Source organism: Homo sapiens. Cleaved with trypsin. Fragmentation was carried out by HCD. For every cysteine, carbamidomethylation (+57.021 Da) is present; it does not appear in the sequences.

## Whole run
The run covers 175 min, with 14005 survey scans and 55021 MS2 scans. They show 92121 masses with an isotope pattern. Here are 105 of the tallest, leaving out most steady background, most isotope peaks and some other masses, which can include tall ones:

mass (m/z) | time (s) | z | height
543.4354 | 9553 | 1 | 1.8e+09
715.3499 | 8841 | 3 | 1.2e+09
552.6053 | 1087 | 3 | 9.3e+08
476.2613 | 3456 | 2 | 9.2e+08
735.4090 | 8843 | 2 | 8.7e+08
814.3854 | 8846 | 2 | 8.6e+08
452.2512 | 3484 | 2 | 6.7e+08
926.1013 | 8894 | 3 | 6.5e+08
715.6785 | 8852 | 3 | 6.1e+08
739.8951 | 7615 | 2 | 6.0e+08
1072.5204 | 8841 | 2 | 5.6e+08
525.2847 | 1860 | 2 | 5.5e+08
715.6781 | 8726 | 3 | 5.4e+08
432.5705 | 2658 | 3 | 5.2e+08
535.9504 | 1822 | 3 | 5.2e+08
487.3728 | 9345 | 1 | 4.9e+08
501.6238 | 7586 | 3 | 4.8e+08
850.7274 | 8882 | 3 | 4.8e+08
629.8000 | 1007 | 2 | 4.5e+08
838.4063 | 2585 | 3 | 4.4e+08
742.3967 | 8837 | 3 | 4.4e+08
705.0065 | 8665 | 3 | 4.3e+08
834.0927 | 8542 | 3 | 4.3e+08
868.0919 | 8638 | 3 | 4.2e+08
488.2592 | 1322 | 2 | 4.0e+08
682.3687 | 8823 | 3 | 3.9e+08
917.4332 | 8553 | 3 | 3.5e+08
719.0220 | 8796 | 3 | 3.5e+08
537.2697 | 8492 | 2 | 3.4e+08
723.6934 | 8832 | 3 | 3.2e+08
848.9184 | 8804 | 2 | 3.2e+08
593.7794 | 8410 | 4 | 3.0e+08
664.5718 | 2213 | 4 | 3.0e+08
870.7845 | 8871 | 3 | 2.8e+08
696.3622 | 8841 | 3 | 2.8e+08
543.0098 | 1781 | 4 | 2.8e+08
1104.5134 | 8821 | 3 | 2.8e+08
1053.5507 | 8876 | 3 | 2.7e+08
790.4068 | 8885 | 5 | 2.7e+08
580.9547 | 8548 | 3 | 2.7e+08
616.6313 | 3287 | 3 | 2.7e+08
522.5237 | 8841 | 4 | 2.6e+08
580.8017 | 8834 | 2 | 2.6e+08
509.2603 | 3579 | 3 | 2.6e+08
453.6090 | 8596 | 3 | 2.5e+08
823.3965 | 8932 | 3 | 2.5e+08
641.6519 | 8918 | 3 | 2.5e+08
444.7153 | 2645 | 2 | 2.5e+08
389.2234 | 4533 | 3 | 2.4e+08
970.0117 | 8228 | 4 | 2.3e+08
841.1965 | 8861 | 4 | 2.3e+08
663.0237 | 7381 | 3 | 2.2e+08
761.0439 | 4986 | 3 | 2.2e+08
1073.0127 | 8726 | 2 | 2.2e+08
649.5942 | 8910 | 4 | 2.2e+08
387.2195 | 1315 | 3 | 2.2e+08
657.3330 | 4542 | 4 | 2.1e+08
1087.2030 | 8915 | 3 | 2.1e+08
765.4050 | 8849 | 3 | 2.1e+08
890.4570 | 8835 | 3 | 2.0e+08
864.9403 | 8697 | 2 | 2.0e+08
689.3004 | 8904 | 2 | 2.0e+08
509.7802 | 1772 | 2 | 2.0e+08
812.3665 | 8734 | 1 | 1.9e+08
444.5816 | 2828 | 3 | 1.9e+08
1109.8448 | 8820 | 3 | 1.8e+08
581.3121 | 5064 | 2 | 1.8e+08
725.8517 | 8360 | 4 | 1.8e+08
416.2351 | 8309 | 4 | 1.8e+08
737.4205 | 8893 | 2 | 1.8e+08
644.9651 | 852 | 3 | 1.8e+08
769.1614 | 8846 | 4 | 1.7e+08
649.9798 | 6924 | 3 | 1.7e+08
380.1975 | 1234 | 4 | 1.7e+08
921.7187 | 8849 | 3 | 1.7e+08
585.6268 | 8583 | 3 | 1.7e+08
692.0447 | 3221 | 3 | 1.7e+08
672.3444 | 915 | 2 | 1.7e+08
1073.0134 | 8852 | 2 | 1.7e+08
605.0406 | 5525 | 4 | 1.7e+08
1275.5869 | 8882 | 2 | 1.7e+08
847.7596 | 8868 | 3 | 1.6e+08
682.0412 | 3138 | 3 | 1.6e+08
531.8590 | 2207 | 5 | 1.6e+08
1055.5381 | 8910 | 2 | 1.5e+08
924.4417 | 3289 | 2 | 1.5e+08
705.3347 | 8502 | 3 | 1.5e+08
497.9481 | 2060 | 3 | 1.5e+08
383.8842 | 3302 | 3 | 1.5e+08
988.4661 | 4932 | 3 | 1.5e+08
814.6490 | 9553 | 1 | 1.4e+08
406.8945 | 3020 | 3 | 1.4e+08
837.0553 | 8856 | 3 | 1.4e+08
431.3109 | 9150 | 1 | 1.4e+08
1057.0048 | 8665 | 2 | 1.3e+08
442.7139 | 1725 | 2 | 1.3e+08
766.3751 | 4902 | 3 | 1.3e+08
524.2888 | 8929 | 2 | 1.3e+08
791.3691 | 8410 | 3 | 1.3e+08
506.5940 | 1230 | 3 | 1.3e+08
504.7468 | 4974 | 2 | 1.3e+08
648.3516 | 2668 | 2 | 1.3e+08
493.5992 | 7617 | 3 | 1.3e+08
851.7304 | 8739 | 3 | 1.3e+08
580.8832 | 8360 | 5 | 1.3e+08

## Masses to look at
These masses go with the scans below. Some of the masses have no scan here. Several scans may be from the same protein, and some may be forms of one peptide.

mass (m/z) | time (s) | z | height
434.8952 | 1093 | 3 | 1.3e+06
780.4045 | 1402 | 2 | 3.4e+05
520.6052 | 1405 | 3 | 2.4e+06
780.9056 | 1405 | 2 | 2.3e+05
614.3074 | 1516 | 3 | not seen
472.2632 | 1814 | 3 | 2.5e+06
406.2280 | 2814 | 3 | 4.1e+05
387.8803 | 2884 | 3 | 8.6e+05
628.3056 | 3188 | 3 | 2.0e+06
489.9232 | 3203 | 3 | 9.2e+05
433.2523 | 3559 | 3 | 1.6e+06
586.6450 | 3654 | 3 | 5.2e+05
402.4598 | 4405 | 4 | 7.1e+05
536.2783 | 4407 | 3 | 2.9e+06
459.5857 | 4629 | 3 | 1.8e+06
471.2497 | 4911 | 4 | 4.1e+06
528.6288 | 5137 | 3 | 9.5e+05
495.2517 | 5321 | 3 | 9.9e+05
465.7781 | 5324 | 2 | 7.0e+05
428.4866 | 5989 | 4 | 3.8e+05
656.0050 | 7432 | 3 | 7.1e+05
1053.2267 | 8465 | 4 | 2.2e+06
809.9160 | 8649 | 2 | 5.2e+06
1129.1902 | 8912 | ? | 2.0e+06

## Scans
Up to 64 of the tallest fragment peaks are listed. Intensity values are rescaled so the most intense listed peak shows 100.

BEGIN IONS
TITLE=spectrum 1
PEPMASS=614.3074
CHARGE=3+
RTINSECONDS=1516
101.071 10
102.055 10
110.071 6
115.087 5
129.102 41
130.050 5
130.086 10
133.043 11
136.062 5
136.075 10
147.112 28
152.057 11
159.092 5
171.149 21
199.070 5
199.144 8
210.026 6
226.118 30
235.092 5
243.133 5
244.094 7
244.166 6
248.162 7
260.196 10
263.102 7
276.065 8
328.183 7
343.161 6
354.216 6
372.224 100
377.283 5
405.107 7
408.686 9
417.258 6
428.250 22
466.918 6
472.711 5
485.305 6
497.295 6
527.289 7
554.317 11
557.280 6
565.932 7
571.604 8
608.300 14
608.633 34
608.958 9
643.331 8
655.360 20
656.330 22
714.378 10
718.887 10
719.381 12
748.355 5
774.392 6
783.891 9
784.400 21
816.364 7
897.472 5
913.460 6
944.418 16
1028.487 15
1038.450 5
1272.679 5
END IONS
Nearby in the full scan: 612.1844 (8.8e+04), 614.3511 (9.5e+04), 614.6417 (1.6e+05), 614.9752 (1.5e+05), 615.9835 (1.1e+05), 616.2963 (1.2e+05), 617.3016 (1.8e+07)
Call: GDRVVECQLETHNRK [0.99]
Protein: Serine/threonine-protein kinase WNK1 (WNK1, Q9H4A3)
What each peak is: 101.071 (immonium Q), 102.055 (immonium E), 110.071 (immonium H), 129.102 (y1-H2O), 130.086 (y1-NH3), 133.043 (immonium C(cam)), 147.112 (y1), 328.183 (y5++), 408.686 (b7++), 417.258 (y3), 472.711 (b8++), 527.289 (b5), 554.317 (y4), 608.300 (precursor-H2O+++), 608.633 (precursor-NH3+++), 655.360 (y5), 656.330 (b6), 748.355 (y12-NH3++), 784.400 (y6), 816.364 (b7), 897.472 (y7), 944.418 (b8)

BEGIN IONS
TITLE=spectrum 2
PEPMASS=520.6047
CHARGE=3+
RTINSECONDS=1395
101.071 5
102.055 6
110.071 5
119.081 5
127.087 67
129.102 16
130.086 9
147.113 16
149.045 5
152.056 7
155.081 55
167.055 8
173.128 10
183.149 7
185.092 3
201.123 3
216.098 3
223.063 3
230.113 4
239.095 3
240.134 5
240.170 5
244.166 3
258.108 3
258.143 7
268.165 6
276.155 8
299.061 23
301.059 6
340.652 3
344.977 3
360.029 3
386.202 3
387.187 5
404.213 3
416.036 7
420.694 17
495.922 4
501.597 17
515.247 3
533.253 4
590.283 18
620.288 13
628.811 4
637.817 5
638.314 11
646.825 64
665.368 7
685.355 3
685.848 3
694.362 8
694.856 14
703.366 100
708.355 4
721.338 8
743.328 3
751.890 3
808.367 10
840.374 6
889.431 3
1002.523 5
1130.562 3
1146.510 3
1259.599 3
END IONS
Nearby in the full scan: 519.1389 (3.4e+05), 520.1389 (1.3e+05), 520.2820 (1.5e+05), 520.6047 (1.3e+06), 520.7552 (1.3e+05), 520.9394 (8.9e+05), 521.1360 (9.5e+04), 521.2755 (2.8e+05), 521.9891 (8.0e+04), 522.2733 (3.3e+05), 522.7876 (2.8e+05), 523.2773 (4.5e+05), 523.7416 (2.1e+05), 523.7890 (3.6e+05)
Call: GPLLRSQSTSEQEK [0.99]
Protein: Breakpoint cluster region protein (BCR, P11274)
What each peak is: 101.071 (immonium Q), 102.055 (immonium E), 127.087 (a2), 129.102 (y1-H2O), 130.086 (y1-NH3), 147.113 (y1), 155.081 (b2), 216.098 (int SQ), 230.113 (int EQ-CO), 240.170 (a3), 258.108 (int EQ), 258.143 (y2-H2O), 268.165 (b3), 276.155 (y2), 386.202 (y3-H2O), 387.187 (y3-NH3), 404.213 (y3), 501.597 (y13+++), 515.247 (y4-H2O), 533.253 (y4), 590.283 (y10++), 620.288 (y5), 637.817 (y11-H2O++), 638.314 (y11-NH3++), 646.825 (y11++), 694.362 (y12-H2O++), 694.856 (y12-NH3++), 703.366 (y12++), 721.338 (y6), 751.890 (y13++), 808.367 (y7)

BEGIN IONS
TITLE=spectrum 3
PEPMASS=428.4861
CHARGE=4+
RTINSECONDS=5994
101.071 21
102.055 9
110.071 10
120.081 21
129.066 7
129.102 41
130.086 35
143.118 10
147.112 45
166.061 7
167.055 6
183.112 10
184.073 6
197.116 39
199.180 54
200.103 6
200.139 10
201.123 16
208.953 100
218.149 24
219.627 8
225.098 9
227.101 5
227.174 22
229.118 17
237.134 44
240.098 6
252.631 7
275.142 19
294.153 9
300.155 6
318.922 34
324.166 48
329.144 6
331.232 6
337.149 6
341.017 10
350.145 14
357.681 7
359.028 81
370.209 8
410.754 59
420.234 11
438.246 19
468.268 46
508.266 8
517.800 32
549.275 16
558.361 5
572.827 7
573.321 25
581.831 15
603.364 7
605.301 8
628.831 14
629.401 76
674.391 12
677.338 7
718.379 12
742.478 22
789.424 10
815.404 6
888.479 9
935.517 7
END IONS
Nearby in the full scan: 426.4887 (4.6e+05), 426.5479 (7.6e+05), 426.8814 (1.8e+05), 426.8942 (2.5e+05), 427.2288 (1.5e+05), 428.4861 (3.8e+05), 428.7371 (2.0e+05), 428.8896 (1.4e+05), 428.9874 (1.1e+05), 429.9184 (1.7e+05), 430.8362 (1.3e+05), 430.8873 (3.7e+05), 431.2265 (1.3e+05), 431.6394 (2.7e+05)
Call: VHSPQQVDFRSVLAK [0.99]
Protein: Myosin light chain kinase, smooth muscle (MYLK, Q15746)
What each peak is: 101.071 (immonium Q), 110.071 (immonium H), 120.081 (immonium F), 129.102 (y1-H2O), 130.086 (y1-NH3), 147.112 (y1), 200.139 (y2-H2O), 201.123 (y2-NH3), 218.149 (y2), 237.134 (b2), 275.142 (b5++), 324.166 (b3), 331.232 (y3), 410.754 (y7++), 468.268 (y8++), 517.800 (y9++), 549.275 (b5), 572.827 (y10-H2O++), 573.321 (y10-NH3++), 581.831 (y10++), 677.338 (b6)

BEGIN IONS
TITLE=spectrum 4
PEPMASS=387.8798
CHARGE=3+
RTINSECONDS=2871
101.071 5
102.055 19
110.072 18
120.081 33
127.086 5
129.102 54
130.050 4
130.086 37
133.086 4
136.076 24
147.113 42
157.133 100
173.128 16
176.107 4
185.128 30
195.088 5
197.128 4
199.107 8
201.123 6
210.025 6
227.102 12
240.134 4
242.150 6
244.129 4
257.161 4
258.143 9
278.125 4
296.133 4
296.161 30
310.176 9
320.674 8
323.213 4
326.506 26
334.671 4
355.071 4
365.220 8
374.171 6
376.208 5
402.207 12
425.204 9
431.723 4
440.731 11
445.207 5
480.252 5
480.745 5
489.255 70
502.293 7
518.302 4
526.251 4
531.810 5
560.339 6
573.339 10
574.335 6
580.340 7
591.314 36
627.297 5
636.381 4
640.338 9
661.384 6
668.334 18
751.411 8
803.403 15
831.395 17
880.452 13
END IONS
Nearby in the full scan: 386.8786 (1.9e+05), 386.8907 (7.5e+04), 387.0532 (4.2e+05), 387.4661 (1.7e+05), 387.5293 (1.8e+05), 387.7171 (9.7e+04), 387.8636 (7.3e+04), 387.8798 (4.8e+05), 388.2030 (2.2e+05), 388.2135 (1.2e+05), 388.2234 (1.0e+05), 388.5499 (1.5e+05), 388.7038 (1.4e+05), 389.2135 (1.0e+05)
Call: ALPEDRGLYK [0.99]
Protein: Myosin light chain kinase, smooth muscle (MYLK, Q15746)
What each peak is: 102.055 (immonium E), 129.102 (y1-H2O), 130.086 (y1-NH3), 136.076 (immonium Y), 147.113 (y1), 157.133 (a2), 185.128 (b2), 199.107 (int PE-CO), 227.102 (int PE), 310.176 (y2), 326.506 (y8+++), 376.208 (y6++), 431.723 (y7-H2O++), 440.731 (y7++), 480.252 (y8-H2O++), 480.745 (y8-NH3++), 489.255 (y8++), 526.251 (b5), 636.381 (y5), 668.334 (int PEDRGL), 751.411 (y6), 880.452 (y7)

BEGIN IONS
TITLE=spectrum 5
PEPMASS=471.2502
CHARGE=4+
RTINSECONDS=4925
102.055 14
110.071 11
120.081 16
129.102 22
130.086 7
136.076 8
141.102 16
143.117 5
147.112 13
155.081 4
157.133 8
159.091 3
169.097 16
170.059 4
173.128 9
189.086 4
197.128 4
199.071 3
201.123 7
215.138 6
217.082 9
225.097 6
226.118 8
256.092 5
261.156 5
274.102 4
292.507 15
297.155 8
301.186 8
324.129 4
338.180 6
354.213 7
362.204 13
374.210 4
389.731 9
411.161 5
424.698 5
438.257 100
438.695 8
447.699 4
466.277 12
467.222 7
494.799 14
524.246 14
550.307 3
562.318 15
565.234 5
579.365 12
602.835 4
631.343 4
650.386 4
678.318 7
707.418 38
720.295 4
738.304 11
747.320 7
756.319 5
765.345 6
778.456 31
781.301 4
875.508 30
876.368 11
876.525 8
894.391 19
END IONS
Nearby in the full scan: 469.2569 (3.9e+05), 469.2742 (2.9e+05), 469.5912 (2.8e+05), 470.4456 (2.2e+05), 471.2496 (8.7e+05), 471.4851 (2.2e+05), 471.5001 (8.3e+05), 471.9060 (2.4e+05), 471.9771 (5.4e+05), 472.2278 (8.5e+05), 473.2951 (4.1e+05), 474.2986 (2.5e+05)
Call: LSHEGPGSELPAGALYRK [0.99]
Protein: Dynactin subunit 1 (DCTN1, Q14203)
What each peak is: 102.055 (immonium E), 110.071 (immonium H), 129.102 (y1-H2O), 130.086 (y1-NH3), 136.076 (immonium Y), 141.102 (int PA-CO), 147.112 (y1), 155.081 (int GP), 169.097 (int PA), 173.128 (a2), 189.086 (int SE-CO), 199.071 (int SE-H2O), 201.123 (b2), 217.082 (int SE), 225.097 (int SH), 226.118 (int PAG), 256.092 (int GSE-H2O), 274.102 (int GSE), 292.507 (y8+++), 297.155 (int PAGA), 324.129 (int HEG), 338.180 (b3), 354.213 (y6++), 389.731 (y7++), 411.161 (int SHEG), 438.257 (y8++), 438.695 (b9-H2O++), 447.699 (b9++), 466.277 (y3), 467.222 (b4), 494.799 (y9++), 524.246 (b5), 579.365 (y4), 602.835 (y11++), 631.343 (y12++), 678.318 (b7), 707.418 (y6), 765.345 (b8), 778.456 (y7), 875.508 (y8), 894.391 (b9)
Probably co-isolated: EDHEGLGISITGGK (3+), giving 261.156 (y3), 362.204 (y4), 562.318 (y6), 738.304 (b7)

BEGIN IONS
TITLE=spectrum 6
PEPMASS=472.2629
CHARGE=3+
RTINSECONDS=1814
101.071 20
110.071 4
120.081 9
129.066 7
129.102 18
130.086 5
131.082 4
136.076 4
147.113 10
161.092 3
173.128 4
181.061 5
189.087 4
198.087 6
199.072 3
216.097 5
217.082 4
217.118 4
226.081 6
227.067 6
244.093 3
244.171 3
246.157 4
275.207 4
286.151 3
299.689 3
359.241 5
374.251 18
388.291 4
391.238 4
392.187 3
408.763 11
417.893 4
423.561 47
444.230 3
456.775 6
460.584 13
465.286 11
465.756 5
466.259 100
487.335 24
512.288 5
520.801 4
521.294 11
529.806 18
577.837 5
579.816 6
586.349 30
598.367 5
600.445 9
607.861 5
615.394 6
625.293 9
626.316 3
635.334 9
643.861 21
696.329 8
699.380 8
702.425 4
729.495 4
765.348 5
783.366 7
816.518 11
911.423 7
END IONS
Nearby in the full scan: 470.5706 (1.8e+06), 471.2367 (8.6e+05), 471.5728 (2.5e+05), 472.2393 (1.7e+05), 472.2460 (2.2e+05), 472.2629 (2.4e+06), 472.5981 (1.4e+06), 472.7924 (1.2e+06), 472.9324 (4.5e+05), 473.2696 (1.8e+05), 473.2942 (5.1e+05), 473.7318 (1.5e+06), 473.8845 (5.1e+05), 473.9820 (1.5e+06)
Call: QDLERASQLARK [0.99]
Protein: Utrophin (UTRN, P46939)
What each peak is: 101.071 (a1), 129.102 (y1-H2O), 130.086 (y1-NH3), 147.113 (y1), 216.097 (a2), 226.081 (b2-H2O), 227.067 (b2-NH3), 244.093 (b2), 244.171 (y4++), 286.151 (int ER), 299.689 (y5-NH3++), 374.251 (y3), 391.238 (y10+++), 392.187 (b7-NH3++), 456.775 (y8-NH3++), 465.286 (y8++), 466.259 (precursor-H2O+++), 487.335 (y4), 520.801 (y9-H2O++), 521.294 (y9-NH3++), 529.806 (y9++), 577.837 (y10-NH3++), 586.349 (y10++), 598.367 (y5-NH3), 615.394 (y5), 625.293 (b5-NH3), 643.861 (y11++), 696.329 (b6-NH3), 702.425 (y6), 783.366 (b7-NH3), 911.423 (b8-NH3)

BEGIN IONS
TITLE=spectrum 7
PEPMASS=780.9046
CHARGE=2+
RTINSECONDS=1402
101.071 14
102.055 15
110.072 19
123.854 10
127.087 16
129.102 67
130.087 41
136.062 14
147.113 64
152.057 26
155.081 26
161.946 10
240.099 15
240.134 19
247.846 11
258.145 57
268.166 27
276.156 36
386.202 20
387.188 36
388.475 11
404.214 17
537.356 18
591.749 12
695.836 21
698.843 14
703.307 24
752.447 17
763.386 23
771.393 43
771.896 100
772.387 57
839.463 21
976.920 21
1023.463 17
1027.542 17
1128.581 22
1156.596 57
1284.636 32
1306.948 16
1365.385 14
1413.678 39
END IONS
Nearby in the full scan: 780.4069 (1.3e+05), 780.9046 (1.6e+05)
Call: GPLLRSQSTSEQEK via the M+1 peak [0.99]
Protein: Breakpoint cluster region protein (BCR, P11274)
What each peak is: 101.071 (immonium Q), 102.055 (immonium E), 127.087 (a2), 129.102 (y1-H2O), 130.087 (y1-NH3), 147.113 (y1), 155.081 (b2), 258.145 (y2-H2O), 268.166 (b3), 276.156 (y2), 386.202 (y3-H2O), 387.188 (y3-NH3), 404.214 (y3), 537.356 (b5), 698.843 (b13-NH3++), 752.447 (b7), 771.393 (precursor-H2O++), 771.896 (precursor-NH3++), 839.463 (b8), 1023.463 (y9), 1027.542 (b10), 1156.596 (b11), 1284.636 (b12), 1413.678 (b13)

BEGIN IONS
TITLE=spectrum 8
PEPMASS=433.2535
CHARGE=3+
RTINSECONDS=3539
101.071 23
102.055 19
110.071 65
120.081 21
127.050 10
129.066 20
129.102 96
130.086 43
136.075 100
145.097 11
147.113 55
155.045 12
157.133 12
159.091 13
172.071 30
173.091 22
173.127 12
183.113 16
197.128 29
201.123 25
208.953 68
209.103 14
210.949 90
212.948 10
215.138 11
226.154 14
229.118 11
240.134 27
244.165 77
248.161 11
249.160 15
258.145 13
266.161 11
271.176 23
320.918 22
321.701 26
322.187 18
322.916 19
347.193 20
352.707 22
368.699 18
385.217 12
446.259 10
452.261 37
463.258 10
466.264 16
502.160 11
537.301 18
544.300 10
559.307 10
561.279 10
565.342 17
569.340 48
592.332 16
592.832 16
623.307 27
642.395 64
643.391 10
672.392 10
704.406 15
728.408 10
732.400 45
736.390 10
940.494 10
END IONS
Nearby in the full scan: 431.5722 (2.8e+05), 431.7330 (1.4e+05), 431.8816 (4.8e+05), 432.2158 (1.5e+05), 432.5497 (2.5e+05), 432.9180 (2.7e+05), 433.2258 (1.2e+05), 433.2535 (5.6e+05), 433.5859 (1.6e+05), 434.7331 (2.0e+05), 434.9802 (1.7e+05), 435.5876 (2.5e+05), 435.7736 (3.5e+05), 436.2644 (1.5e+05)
Call: LDRLAYIAHPK via the M+1 peak [0.90]
What each peak is: 110.071 (immonium H), 129.102 (y1-H2O), 130.086 (y1-NH3), 136.075 (immonium Y), 147.113 (y1), 201.123 (a2), 226.154 (y2-H2O), 229.118 (b2), 244.165 (y2), 322.187 (int IAH), 385.217 (b3), 452.261 (y4), 565.342 (y5), 569.340 (b5), 592.332 (y10++), 592.832 (y10++ isotope), 704.406 (a6), 728.408 (y6), 732.400 (b6)

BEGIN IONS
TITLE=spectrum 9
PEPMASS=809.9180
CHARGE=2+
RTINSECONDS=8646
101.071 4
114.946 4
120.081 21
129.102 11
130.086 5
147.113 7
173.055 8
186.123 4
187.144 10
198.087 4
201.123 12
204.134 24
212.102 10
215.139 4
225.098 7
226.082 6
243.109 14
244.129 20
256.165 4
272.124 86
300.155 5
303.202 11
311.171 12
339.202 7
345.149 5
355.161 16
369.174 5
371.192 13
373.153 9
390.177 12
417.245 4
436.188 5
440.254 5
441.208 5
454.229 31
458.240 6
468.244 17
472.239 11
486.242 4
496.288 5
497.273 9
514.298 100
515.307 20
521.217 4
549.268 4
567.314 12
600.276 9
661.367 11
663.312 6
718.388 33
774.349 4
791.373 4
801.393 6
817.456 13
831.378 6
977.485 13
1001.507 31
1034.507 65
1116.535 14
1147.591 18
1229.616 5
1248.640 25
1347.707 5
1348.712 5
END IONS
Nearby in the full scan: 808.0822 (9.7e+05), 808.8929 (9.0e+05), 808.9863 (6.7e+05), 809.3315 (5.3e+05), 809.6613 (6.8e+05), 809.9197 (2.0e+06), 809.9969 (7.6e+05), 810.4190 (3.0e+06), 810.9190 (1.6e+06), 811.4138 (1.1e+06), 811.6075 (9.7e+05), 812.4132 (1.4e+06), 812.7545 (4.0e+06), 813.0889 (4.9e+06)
Call: DGVVTIGCVGFPNVGK [0.99]
Protein: Guanine nucleotide-binding protein-like 1 (GNL1, P36915)
What each peak is: 120.081 (immonium F), 129.102 (y1-H2O), 130.086 (y1-NH3), 147.113 (y1), 173.055 (b2), 186.123 (y2-H2O), 187.144 (int TI-CO), 201.123 (int VT), 204.134 (y2), 212.102 (int PN), 215.139 (int TI), 244.129 (a3), 256.165 (int GVV), 272.124 (b3), 303.202 (y3), 311.171 (int PNV), 371.192 (b4), 417.245 (y4), 454.229 (b5-H2O), 458.240 (int FPNV), 472.239 (b5), 497.273 (y5-NH3), 514.298 (y5), 567.314 (b6-H2O), 661.367 (y6), 718.388 (y7), 817.456 (y8), 977.485 (y9), 1034.507 (y10), 1147.591 (y11), 1248.640 (y12), 1347.707 (y13), 1348.712 (y13 isotope)

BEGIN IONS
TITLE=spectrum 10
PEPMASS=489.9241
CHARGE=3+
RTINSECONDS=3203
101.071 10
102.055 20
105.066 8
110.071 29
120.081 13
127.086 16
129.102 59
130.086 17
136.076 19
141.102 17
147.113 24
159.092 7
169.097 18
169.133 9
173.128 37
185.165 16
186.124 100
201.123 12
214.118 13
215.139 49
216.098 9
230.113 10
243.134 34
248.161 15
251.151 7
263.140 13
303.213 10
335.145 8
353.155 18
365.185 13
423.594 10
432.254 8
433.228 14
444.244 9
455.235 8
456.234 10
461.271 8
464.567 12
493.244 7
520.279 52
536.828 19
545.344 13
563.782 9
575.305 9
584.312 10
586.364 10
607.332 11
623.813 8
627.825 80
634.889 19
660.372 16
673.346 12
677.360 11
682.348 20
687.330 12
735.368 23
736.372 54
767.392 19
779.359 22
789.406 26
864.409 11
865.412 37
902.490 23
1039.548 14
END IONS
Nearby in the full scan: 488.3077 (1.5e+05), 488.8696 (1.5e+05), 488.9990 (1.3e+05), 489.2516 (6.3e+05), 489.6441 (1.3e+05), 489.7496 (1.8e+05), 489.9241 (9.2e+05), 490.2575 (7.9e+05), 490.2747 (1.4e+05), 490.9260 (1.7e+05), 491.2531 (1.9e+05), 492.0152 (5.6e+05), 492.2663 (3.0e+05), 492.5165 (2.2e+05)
Call: NVSQHLEDLERK [0.99]
Protein: Utrophin (UTRN, P46939)
What each peak is: 101.071 (immonium Q), 102.055 (immonium E), 110.071 (immonium H), 129.102 (y1-H2O), 130.086 (y1-NH3), 147.113 (y1), 186.124 (a2), 214.118 (b2), 303.213 (y2), 335.145 (int SQH-H2O), 353.155 (int SQH), 432.254 (y3), 520.279 (y8++), 545.344 (y4), 575.305 (y9-H2O++), 584.312 (y9++), 627.825 (y10++), 660.372 (y5), 677.360 (y11++), 789.406 (y6), 902.490 (y7), 1039.548 (y8)
Probably co-isolated: LEELQSMK (2+), giving 243.134 (b2), 365.185 (y3), 493.244 (y4), 735.368 (y6), 864.409 (y7)

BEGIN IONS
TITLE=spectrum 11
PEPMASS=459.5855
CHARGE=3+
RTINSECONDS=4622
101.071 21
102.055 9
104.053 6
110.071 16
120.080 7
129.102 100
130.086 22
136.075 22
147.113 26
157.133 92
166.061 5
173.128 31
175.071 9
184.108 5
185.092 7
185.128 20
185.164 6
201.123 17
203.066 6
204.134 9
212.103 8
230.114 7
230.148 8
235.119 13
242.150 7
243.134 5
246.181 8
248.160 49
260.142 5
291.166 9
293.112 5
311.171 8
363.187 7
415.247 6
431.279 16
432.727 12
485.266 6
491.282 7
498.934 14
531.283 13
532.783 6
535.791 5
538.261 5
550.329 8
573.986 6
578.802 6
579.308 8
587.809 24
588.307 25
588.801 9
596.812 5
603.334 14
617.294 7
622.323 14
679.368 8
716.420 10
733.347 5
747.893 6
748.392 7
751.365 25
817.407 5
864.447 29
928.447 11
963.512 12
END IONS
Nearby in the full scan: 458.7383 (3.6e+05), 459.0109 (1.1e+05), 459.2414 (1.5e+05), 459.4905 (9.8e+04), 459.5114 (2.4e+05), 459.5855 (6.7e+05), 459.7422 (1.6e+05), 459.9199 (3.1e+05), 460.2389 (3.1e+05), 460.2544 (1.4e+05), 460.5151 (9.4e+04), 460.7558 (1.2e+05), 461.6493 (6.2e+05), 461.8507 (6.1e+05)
Call: ALQTVIEMKDTK [0.99]
Protein: ERC protein 2 (ERC2, O15083)
What each peak is: 101.071 (immonium Q), 102.055 (immonium E), 104.053 (immonium M), 129.102 (y1-H2O), 130.086 (y1-NH3), 147.113 (y1), 157.133 (a2), 173.128 (int TV-CO), 185.128 (b2), 201.123 (int TV), 212.103 (int QT-H2O), 230.114 (int QT), 230.148 (y2-H2O), 242.150 (int LQ), 243.134 (int IE), 248.160 (y2), 260.142 (int MK), 363.187 (y3), 432.727 (y7++), 491.282 (y4), 532.783 (y9++), 587.809 (y10-H2O++), 588.307 (y10-NH3++), 596.812 (y10++), 622.323 (y5), 733.347 (y6-H2O), 751.365 (y6), 864.447 (y7), 963.512 (y8)

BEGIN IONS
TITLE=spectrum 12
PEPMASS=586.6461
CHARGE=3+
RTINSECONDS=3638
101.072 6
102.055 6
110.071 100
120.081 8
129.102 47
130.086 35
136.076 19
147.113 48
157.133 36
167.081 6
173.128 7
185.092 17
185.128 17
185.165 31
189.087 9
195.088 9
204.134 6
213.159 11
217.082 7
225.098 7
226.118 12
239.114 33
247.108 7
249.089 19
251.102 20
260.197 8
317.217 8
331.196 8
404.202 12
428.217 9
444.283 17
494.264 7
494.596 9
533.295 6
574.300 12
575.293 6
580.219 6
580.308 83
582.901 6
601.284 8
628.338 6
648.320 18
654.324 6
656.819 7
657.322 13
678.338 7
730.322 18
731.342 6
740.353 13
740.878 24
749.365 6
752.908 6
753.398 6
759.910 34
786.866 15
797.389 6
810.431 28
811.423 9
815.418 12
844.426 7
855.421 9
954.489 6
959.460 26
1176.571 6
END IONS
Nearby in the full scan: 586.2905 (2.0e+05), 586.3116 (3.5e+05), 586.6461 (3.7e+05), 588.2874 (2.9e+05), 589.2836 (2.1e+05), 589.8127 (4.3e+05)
Call: HTSISESSRQSLPSLK via the M+1 peak [0.75]
Protein: Utrophin (UTRN, P46939), if the peptide is right
What each peak is: 101.072 (immonium Q), 102.055 (immonium E), 110.071 (immonium H), 129.102 (y1-H2O), 130.086 (y1-NH3), 147.113 (y1), 167.081 (int PS-H2O), 185.092 (int PS), 189.087 (int TS), 217.082 (int SE), 239.114 (b2), 260.197 (y2), 444.283 (y4), 580.308 (precursor-H2O+++), 648.320 (b12-H2O++), 657.322 (b12++), 740.353 (b14-H2O++), 749.365 (b14++), 759.910 (y14++), 797.389 (b15-NH3++), 810.431 (y15++)

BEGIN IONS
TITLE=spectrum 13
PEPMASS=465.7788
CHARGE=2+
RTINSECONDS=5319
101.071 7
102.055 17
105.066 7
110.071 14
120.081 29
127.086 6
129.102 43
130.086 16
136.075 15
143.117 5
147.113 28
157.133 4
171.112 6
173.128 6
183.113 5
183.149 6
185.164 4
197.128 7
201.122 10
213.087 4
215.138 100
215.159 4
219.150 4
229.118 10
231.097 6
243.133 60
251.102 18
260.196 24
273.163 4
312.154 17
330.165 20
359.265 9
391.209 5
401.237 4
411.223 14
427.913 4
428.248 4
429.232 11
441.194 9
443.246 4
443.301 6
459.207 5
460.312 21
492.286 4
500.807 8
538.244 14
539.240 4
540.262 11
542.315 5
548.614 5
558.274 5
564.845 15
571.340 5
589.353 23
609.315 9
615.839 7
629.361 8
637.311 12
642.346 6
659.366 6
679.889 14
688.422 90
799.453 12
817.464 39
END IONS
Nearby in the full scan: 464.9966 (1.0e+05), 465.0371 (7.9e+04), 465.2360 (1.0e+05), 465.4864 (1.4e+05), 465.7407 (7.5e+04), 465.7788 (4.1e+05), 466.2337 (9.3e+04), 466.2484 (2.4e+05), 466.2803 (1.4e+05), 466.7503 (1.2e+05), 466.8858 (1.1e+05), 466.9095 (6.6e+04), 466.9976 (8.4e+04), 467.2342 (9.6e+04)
Call: LEVETVIK [0.99]
Protein: Utrophin (UTRN, P46939)
What each peak is: 102.055 (immonium E), 129.102 (y1-H2O), 130.086 (y1-NH3), 147.113 (y1), 173.128 (int TV-CO), 183.113 (int TV-H2O), 201.122 (int TV), 213.087 (int ET-H2O), 215.138 (a2), 229.118 (int EV), 231.097 (int ET), 243.133 (b2), 260.196 (y2), 312.154 (int VET-H2O), 330.165 (int VET), 359.265 (y3), 429.232 (int VETV), 443.246 (int ETVI), 459.207 (int EVET), 460.312 (y4), 571.340 (y5-H2O), 589.353 (y5), 688.422 (y6), 799.453 (y7-H2O), 817.464 (y7)

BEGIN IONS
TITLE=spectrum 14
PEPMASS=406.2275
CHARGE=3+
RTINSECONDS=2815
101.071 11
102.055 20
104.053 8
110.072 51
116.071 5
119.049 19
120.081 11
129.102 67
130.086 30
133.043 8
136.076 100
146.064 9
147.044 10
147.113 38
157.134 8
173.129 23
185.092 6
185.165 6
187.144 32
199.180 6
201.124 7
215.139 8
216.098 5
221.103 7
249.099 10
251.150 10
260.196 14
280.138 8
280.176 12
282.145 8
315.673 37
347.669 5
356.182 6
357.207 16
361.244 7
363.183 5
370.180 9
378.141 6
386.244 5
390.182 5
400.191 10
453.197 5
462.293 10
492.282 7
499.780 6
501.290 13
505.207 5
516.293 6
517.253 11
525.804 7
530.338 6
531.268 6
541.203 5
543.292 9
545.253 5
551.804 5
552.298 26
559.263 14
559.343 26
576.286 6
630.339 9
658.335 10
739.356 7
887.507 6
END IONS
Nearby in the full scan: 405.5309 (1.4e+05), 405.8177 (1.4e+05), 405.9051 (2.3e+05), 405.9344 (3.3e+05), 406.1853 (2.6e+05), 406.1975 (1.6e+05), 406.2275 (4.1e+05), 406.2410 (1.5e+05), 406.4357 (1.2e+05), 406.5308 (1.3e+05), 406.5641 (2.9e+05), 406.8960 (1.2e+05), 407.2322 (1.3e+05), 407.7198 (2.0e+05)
Call: ICREVPTTLK [0.99]
Protein: Utrophin (UTRN, P46939)
What each peak is: 102.055 (immonium E), 129.102 (y1-H2O), 130.086 (y1-NH3), 133.043 (immonium C(cam)), 147.113 (y1), 260.196 (y2), 280.138 (b4++), 280.176 (y5++), 361.244 (y3), 462.293 (y4), 531.268 (a4), 543.292 (y9-H2O++), 545.253 (int CREV), 552.298 (y9++), 559.263 (b4), 559.343 (y5), 630.339 (a5), 658.335 (b5)

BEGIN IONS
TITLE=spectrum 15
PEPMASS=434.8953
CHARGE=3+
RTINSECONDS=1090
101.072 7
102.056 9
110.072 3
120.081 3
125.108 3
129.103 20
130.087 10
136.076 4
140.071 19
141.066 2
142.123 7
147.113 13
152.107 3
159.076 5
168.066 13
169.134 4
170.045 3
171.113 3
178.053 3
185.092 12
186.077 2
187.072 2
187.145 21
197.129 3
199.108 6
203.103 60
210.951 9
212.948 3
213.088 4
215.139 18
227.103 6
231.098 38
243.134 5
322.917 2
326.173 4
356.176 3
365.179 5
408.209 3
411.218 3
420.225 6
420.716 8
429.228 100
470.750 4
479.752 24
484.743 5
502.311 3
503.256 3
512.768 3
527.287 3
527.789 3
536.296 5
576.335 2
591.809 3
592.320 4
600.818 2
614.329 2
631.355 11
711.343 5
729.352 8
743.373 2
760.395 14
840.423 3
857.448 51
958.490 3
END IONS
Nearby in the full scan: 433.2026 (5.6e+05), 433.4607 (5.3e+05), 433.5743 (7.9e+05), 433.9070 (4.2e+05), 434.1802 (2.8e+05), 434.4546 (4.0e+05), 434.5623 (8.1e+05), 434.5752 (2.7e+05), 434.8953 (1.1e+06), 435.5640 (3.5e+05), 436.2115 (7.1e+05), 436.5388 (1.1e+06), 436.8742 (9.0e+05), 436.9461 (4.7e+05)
Call: TELTPEERAQK via the M+1 peak [0.99]
Protein: Utrophin (UTRN, P46939)
What each peak is: 101.072 (immonium Q), 102.056 (immonium E), 129.103 (y1-H2O), 130.087 (y1-NH3), 147.113 (y1), 171.113 (int TP-CO), 187.145 (int LT-CO), 197.129 (int LT-H2O), 199.108 (int TP), 203.103 (a2), 213.088 (b2-H2O), 215.139 (int LT), 227.103 (int PE), 231.098 (b2), 243.134 (int EL), 326.173 (b3-H2O), 420.225 (y7-H2O++), 420.716 (y7-NH3++), 429.228 (y7++), 470.750 (y8-H2O++), 479.752 (y8++), 502.311 (y4), 527.287 (y9-H2O++), 527.789 (y9-H2O++ isotope), 536.296 (y9++), 591.809 (y10-H2O++), 600.818 (y10++), 614.329 (y5-NH3), 631.355 (y5), 711.343 (int PEERAQ), 743.373 (y6-NH3), 760.395 (y6), 840.423 (y7-NH3), 857.448 (y7), 958.490 (y8)

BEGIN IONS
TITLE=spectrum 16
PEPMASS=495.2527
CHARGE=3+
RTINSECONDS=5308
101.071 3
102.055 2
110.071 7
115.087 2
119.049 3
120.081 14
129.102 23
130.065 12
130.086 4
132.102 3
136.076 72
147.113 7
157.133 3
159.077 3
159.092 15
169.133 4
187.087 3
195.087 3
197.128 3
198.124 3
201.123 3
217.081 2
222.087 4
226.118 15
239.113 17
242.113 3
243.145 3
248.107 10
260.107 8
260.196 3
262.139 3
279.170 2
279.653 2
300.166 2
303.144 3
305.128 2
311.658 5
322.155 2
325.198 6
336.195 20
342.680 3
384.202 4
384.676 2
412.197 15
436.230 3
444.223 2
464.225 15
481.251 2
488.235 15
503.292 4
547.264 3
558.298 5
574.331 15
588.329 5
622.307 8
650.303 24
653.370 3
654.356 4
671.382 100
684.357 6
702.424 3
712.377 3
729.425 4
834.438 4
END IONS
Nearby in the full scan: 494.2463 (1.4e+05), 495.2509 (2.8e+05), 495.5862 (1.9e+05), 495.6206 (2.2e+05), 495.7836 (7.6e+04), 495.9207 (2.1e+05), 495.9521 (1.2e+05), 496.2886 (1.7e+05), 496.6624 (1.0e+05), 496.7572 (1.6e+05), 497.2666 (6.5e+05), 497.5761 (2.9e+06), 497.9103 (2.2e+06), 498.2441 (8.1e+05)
Call: THPQWYPARQSL [0.99]
Protein: Very-long-chain enoyl-CoA reductase (TECR, Q9NZ01)
What each peak is: 101.071 (immonium Q), 110.071 (immonium H), 132.102 (y1), 136.076 (immonium Y), 159.092 (immonium W), 198.124 (int PQ-CO), 201.123 (y2-H2O), 226.118 (int PQ), 239.113 (b2), 243.145 (y4-H2O++), 325.198 (int PAR), 336.195 (y6++), 412.197 (int PQW), 436.230 (a4), 464.225 (b4), 503.292 (y4), 574.331 (y5), 622.307 (a5), 650.303 (b5), 653.370 (y6-H2O), 654.356 (y6-NH3), 671.382 (y6), 834.438 (y7)

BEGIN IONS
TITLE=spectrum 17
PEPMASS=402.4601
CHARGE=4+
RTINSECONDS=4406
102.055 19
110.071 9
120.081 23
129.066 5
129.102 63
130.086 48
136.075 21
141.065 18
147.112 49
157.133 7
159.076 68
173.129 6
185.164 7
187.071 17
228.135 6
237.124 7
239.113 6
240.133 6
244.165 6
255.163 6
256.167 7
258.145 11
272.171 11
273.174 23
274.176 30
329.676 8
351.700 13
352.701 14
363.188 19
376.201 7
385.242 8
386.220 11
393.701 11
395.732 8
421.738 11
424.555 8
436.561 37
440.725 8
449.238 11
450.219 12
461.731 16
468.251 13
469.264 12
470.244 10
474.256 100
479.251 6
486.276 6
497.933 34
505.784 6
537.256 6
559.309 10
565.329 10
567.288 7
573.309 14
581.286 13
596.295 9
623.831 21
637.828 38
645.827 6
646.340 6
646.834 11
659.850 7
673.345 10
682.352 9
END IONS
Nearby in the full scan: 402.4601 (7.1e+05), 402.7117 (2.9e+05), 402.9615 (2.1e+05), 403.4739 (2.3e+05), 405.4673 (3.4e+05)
Call: DALVRMRDLSSSEK [0.99]
Protein: Dynactin subunit 1 (DCTN1, Q14203)
What each peak is: 102.055 (immonium E), 129.102 (y1-H2O), 130.086 (y1-NH3), 147.112 (y1), 159.076 (a2), 187.071 (b2), 258.145 (y2-H2O), 363.188 (y3), 421.738 (b7++), 436.561 (y11+++), 450.219 (y4), 470.244 (b8-H2O++), 474.256 (y12+++), 479.251 (b8++), 497.933 (y13+++), 537.256 (y5), 596.295 (y10-NH3++), 645.827 (y11-NH3++)

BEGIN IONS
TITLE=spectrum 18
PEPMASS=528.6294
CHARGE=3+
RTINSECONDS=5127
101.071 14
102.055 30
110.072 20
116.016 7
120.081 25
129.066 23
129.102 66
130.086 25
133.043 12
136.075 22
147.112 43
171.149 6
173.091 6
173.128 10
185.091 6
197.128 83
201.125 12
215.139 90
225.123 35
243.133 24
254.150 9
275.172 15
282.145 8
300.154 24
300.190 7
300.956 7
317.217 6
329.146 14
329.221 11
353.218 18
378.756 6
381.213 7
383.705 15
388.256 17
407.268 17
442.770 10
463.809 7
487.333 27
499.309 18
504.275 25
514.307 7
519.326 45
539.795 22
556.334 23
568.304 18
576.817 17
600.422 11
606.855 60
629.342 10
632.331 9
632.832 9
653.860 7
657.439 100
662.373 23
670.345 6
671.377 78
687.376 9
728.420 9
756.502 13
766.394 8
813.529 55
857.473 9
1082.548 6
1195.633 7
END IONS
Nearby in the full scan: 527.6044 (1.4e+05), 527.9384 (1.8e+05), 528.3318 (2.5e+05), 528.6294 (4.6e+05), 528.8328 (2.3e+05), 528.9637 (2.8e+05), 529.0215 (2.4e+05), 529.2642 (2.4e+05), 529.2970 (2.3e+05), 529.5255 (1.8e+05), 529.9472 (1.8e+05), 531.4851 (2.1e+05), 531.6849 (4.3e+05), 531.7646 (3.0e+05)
Call: EIETNLRSGPVAGIK [0.99]
Protein: Utrophin (UTRN, P46939)
What each peak is: 102.055 (a1), 129.102 (y1-H2O), 130.086 (y1-NH3), 147.112 (y1), 215.139 (a2), 225.123 (b2-H2O), 243.133 (b2), 254.150 (int GPV), 300.190 (y3-NH3), 317.217 (y3), 388.256 (y4), 442.770 (y9++), 499.309 (y10++), 556.334 (y11++), 606.855 (y12++), 662.373 (y13-H2O++), 671.377 (y13++), 728.420 (y8)

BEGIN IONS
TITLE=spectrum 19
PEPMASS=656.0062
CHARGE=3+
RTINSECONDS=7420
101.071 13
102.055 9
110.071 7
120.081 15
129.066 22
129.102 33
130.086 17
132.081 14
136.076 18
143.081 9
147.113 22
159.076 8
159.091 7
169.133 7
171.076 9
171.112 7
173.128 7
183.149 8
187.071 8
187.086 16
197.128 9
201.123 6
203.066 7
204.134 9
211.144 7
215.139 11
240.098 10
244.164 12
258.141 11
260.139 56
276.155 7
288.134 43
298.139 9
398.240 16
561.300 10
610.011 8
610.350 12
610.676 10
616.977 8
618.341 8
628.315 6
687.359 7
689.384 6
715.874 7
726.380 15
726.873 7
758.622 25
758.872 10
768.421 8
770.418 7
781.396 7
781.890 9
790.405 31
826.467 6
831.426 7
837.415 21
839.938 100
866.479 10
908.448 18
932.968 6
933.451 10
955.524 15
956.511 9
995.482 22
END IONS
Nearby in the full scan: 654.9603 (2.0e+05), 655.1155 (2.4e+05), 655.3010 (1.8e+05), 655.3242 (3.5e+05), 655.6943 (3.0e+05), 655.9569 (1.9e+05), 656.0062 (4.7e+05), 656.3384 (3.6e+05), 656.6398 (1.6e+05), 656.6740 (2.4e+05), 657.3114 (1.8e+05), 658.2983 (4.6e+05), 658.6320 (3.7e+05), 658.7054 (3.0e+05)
Call: TWVQTRLGDYQTQLEK [0.90]
Protein: Utrophin (UTRN, P46939)
What each peak is: 101.071 (immonium Q), 102.055 (immonium E), 129.102 (y1-H2O), 130.086 (y1-NH3), 136.076 (immonium Y), 147.113 (y1), 159.091 (immonium W), 171.112 (int LG), 258.141 (y2-H2O), 260.139 (a2), 276.155 (y2), 288.134 (b2), 618.341 (y5), 726.380 (y12++), 781.396 (y13-H2O++), 781.890 (y13-NH3++), 790.405 (y13++), 831.426 (y14-NH3++), 837.415 (b14-NH3++), 839.938 (y14++)

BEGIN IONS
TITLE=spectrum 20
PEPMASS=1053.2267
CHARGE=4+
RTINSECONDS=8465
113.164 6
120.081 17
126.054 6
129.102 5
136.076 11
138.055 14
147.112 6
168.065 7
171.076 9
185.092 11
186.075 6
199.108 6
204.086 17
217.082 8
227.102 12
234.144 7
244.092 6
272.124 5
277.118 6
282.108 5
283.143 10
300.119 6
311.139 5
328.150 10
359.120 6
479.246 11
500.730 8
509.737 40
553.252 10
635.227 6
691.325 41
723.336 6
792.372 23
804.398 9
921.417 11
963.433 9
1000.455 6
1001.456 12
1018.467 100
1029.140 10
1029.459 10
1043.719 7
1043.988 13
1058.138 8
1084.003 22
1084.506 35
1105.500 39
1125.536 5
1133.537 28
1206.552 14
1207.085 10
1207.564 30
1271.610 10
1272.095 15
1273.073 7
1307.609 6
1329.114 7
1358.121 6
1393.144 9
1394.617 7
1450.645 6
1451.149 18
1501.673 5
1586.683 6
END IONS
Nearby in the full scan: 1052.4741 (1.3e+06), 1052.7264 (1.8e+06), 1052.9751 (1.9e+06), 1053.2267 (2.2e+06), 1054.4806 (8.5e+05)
Call: YFTCDEGHGIFVRQSQIQVFEDGADTTSPETPDSSASK via the M+3 peak [0.90]
Protein: Dynactin subunit 1 (DCTN1, Q14203)
What each peak is: 120.081 (immonium F), 129.102 (y1-H2O), 136.076 (immonium Y), 147.112 (y1), 185.092 (int SP), 199.108 (int TP), 217.082 (int DT), 227.102 (int PE), 234.144 (y2), 244.092 (int DGA), 277.118 (int FE), 282.108 (int PDS-H2O), 283.143 (a2), 300.119 (int PDS), 311.139 (b2), 328.150 (int PET), 359.120 (int DGAD), 479.246 (y5), 500.730 (y10-H2O++), 509.737 (y10++), 553.252 (y11++), 691.325 (y7), 792.372 (y8), 921.417 (y9), 963.433 (b16++), 1000.455 (y10-H2O), 1001.456 (y10-H2O isotope), 1018.467 (y10), 1084.003 (b18++), 1084.506 (b18++ isotope), 1105.500 (y11), 1133.537 (b19++), 1206.552 (y12), 1207.564 (y12 isotope), 1329.114 (b22++), 1393.144 (b24++), 1450.645 (b25++), 1451.149 (b25++ isotope)

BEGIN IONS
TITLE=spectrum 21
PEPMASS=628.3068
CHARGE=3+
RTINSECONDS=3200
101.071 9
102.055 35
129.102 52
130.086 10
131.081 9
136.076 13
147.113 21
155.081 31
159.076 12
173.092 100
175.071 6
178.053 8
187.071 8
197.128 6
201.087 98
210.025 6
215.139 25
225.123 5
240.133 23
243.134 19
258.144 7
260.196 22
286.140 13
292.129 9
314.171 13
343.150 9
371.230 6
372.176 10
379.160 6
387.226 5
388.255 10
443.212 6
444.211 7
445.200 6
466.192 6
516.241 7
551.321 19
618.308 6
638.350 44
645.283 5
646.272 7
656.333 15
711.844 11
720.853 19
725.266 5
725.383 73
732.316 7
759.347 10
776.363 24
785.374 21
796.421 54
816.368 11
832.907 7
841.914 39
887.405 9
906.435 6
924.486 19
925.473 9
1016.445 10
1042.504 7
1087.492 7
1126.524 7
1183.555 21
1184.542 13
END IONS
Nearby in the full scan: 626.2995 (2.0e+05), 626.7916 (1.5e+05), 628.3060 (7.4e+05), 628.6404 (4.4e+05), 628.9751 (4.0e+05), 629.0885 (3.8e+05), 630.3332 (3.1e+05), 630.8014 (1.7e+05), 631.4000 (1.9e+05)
Call: AEIEEKGSDGAASSYQLK [0.99]
Protein: Dynactin subunit 1 (DCTN1, Q14203)
What each peak is: 101.071 (immonium Q), 102.055 (immonium E), 129.102 (y1-H2O), 130.086 (y1-NH3), 131.081 (int AS-CO), 136.076 (immonium Y), 147.113 (y1), 159.076 (int AS), 173.092 (a2), 175.071 (int SS), 201.087 (b2), 215.139 (int EI-CO), 225.123 (int EI-H2O), 240.133 (int EK-H2O), 243.134 (int EI), 258.144 (int EK), 260.196 (y2), 292.129 (int YQ), 314.171 (b3), 371.230 (y3-NH3), 372.176 (int EIE), 379.160 (int SYQ), 388.255 (y3), 443.212 (b4), 444.211 (int EEKG), 466.192 (int SSYQ), 551.321 (y4), 638.350 (y5), 656.333 (y13++), 711.844 (y14-H2O++), 720.853 (y14++), 725.383 (y6), 776.363 (y15-H2O++), 785.374 (y15++), 796.421 (y7), 832.907 (y16-H2O++), 841.914 (y16++), 906.435 (y17++), 924.486 (y9), 1016.445 (b10), 1087.492 (b11), 1126.524 (y11), 1183.555 (y12)

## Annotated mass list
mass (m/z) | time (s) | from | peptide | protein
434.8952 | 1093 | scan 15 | TELTPEERAQK via the M+1 peak | UTRN
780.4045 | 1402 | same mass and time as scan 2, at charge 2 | GPLLRSQSTSEQEK | BCR
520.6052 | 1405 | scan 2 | GPLLRSQSTSEQEK | BCR
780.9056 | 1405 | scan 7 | GPLLRSQSTSEQEK via the M+1 peak | BCR
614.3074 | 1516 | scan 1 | GDRVVECQLETHNRK | WNK1
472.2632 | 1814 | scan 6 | QDLERASQLARK | UTRN
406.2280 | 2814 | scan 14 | ICREVPTTLK | UTRN
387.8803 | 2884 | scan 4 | ALPEDRGLYK | MYLK
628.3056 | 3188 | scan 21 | AEIEEKGSDGAASSYQLK | DCTN1
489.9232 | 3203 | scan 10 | NVSQHLEDLERK | UTRN
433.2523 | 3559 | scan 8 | LDRLAYIAHPK via the M+1 peak | -
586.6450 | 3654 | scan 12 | HTSISESSRQSLPSLK via the M+1 peak (uncertain) | UTRN, if the peptide is right
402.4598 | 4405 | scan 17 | DALVRMRDLSSSEK | DCTN1
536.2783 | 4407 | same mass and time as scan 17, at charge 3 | DALVRMRDLSSSEK | DCTN1
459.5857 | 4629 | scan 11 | ALQTVIEMKDTK | ERC2
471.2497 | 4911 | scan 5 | LSHEGPGSELPAGALYRK | DCTN1
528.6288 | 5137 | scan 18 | EIETNLRSGPVAGIK | UTRN
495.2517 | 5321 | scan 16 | THPQWYPARQSL | TECR
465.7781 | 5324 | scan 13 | LEVETVIK | UTRN
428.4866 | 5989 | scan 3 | VHSPQQVDFRSVLAK | MYLK
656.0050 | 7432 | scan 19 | TWVQTRLGDYQTQLEK | UTRN
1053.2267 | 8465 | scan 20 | YFTCDEGHGIFVRQSQIQVFEDGADTTSPETPDSSASK via the M+3 peak | DCTN1
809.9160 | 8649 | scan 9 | DGVVTIGCVGFPNVGK | GNL1
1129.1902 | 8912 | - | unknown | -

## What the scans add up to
- Scans 3 and 4: 2 peptides of Myosin light chain kinase, smooth muscle (MYLK, Q15746). These scans cover residues 945-959 and 1160-1169 of its 1914 residues.
- Scans 5, 17, 20 and 21: 4 peptides of Dynactin subunit 1 (DCTN1, Q14203). These scans cover residues 78-115, 344-361, 372-385 and 1134-1151 of its 1278 residues.
- Scans 6, 10, 13, 14, 15, 18 and 19: 7 peptides of Utrophin (UTRN, P46939). These scans cover residues 782-793, 1078-1108, 1490-1497, 1537-1548, 2174-2183 and 2646-2656 of its 3433 residues. Scan 12 may belong here too.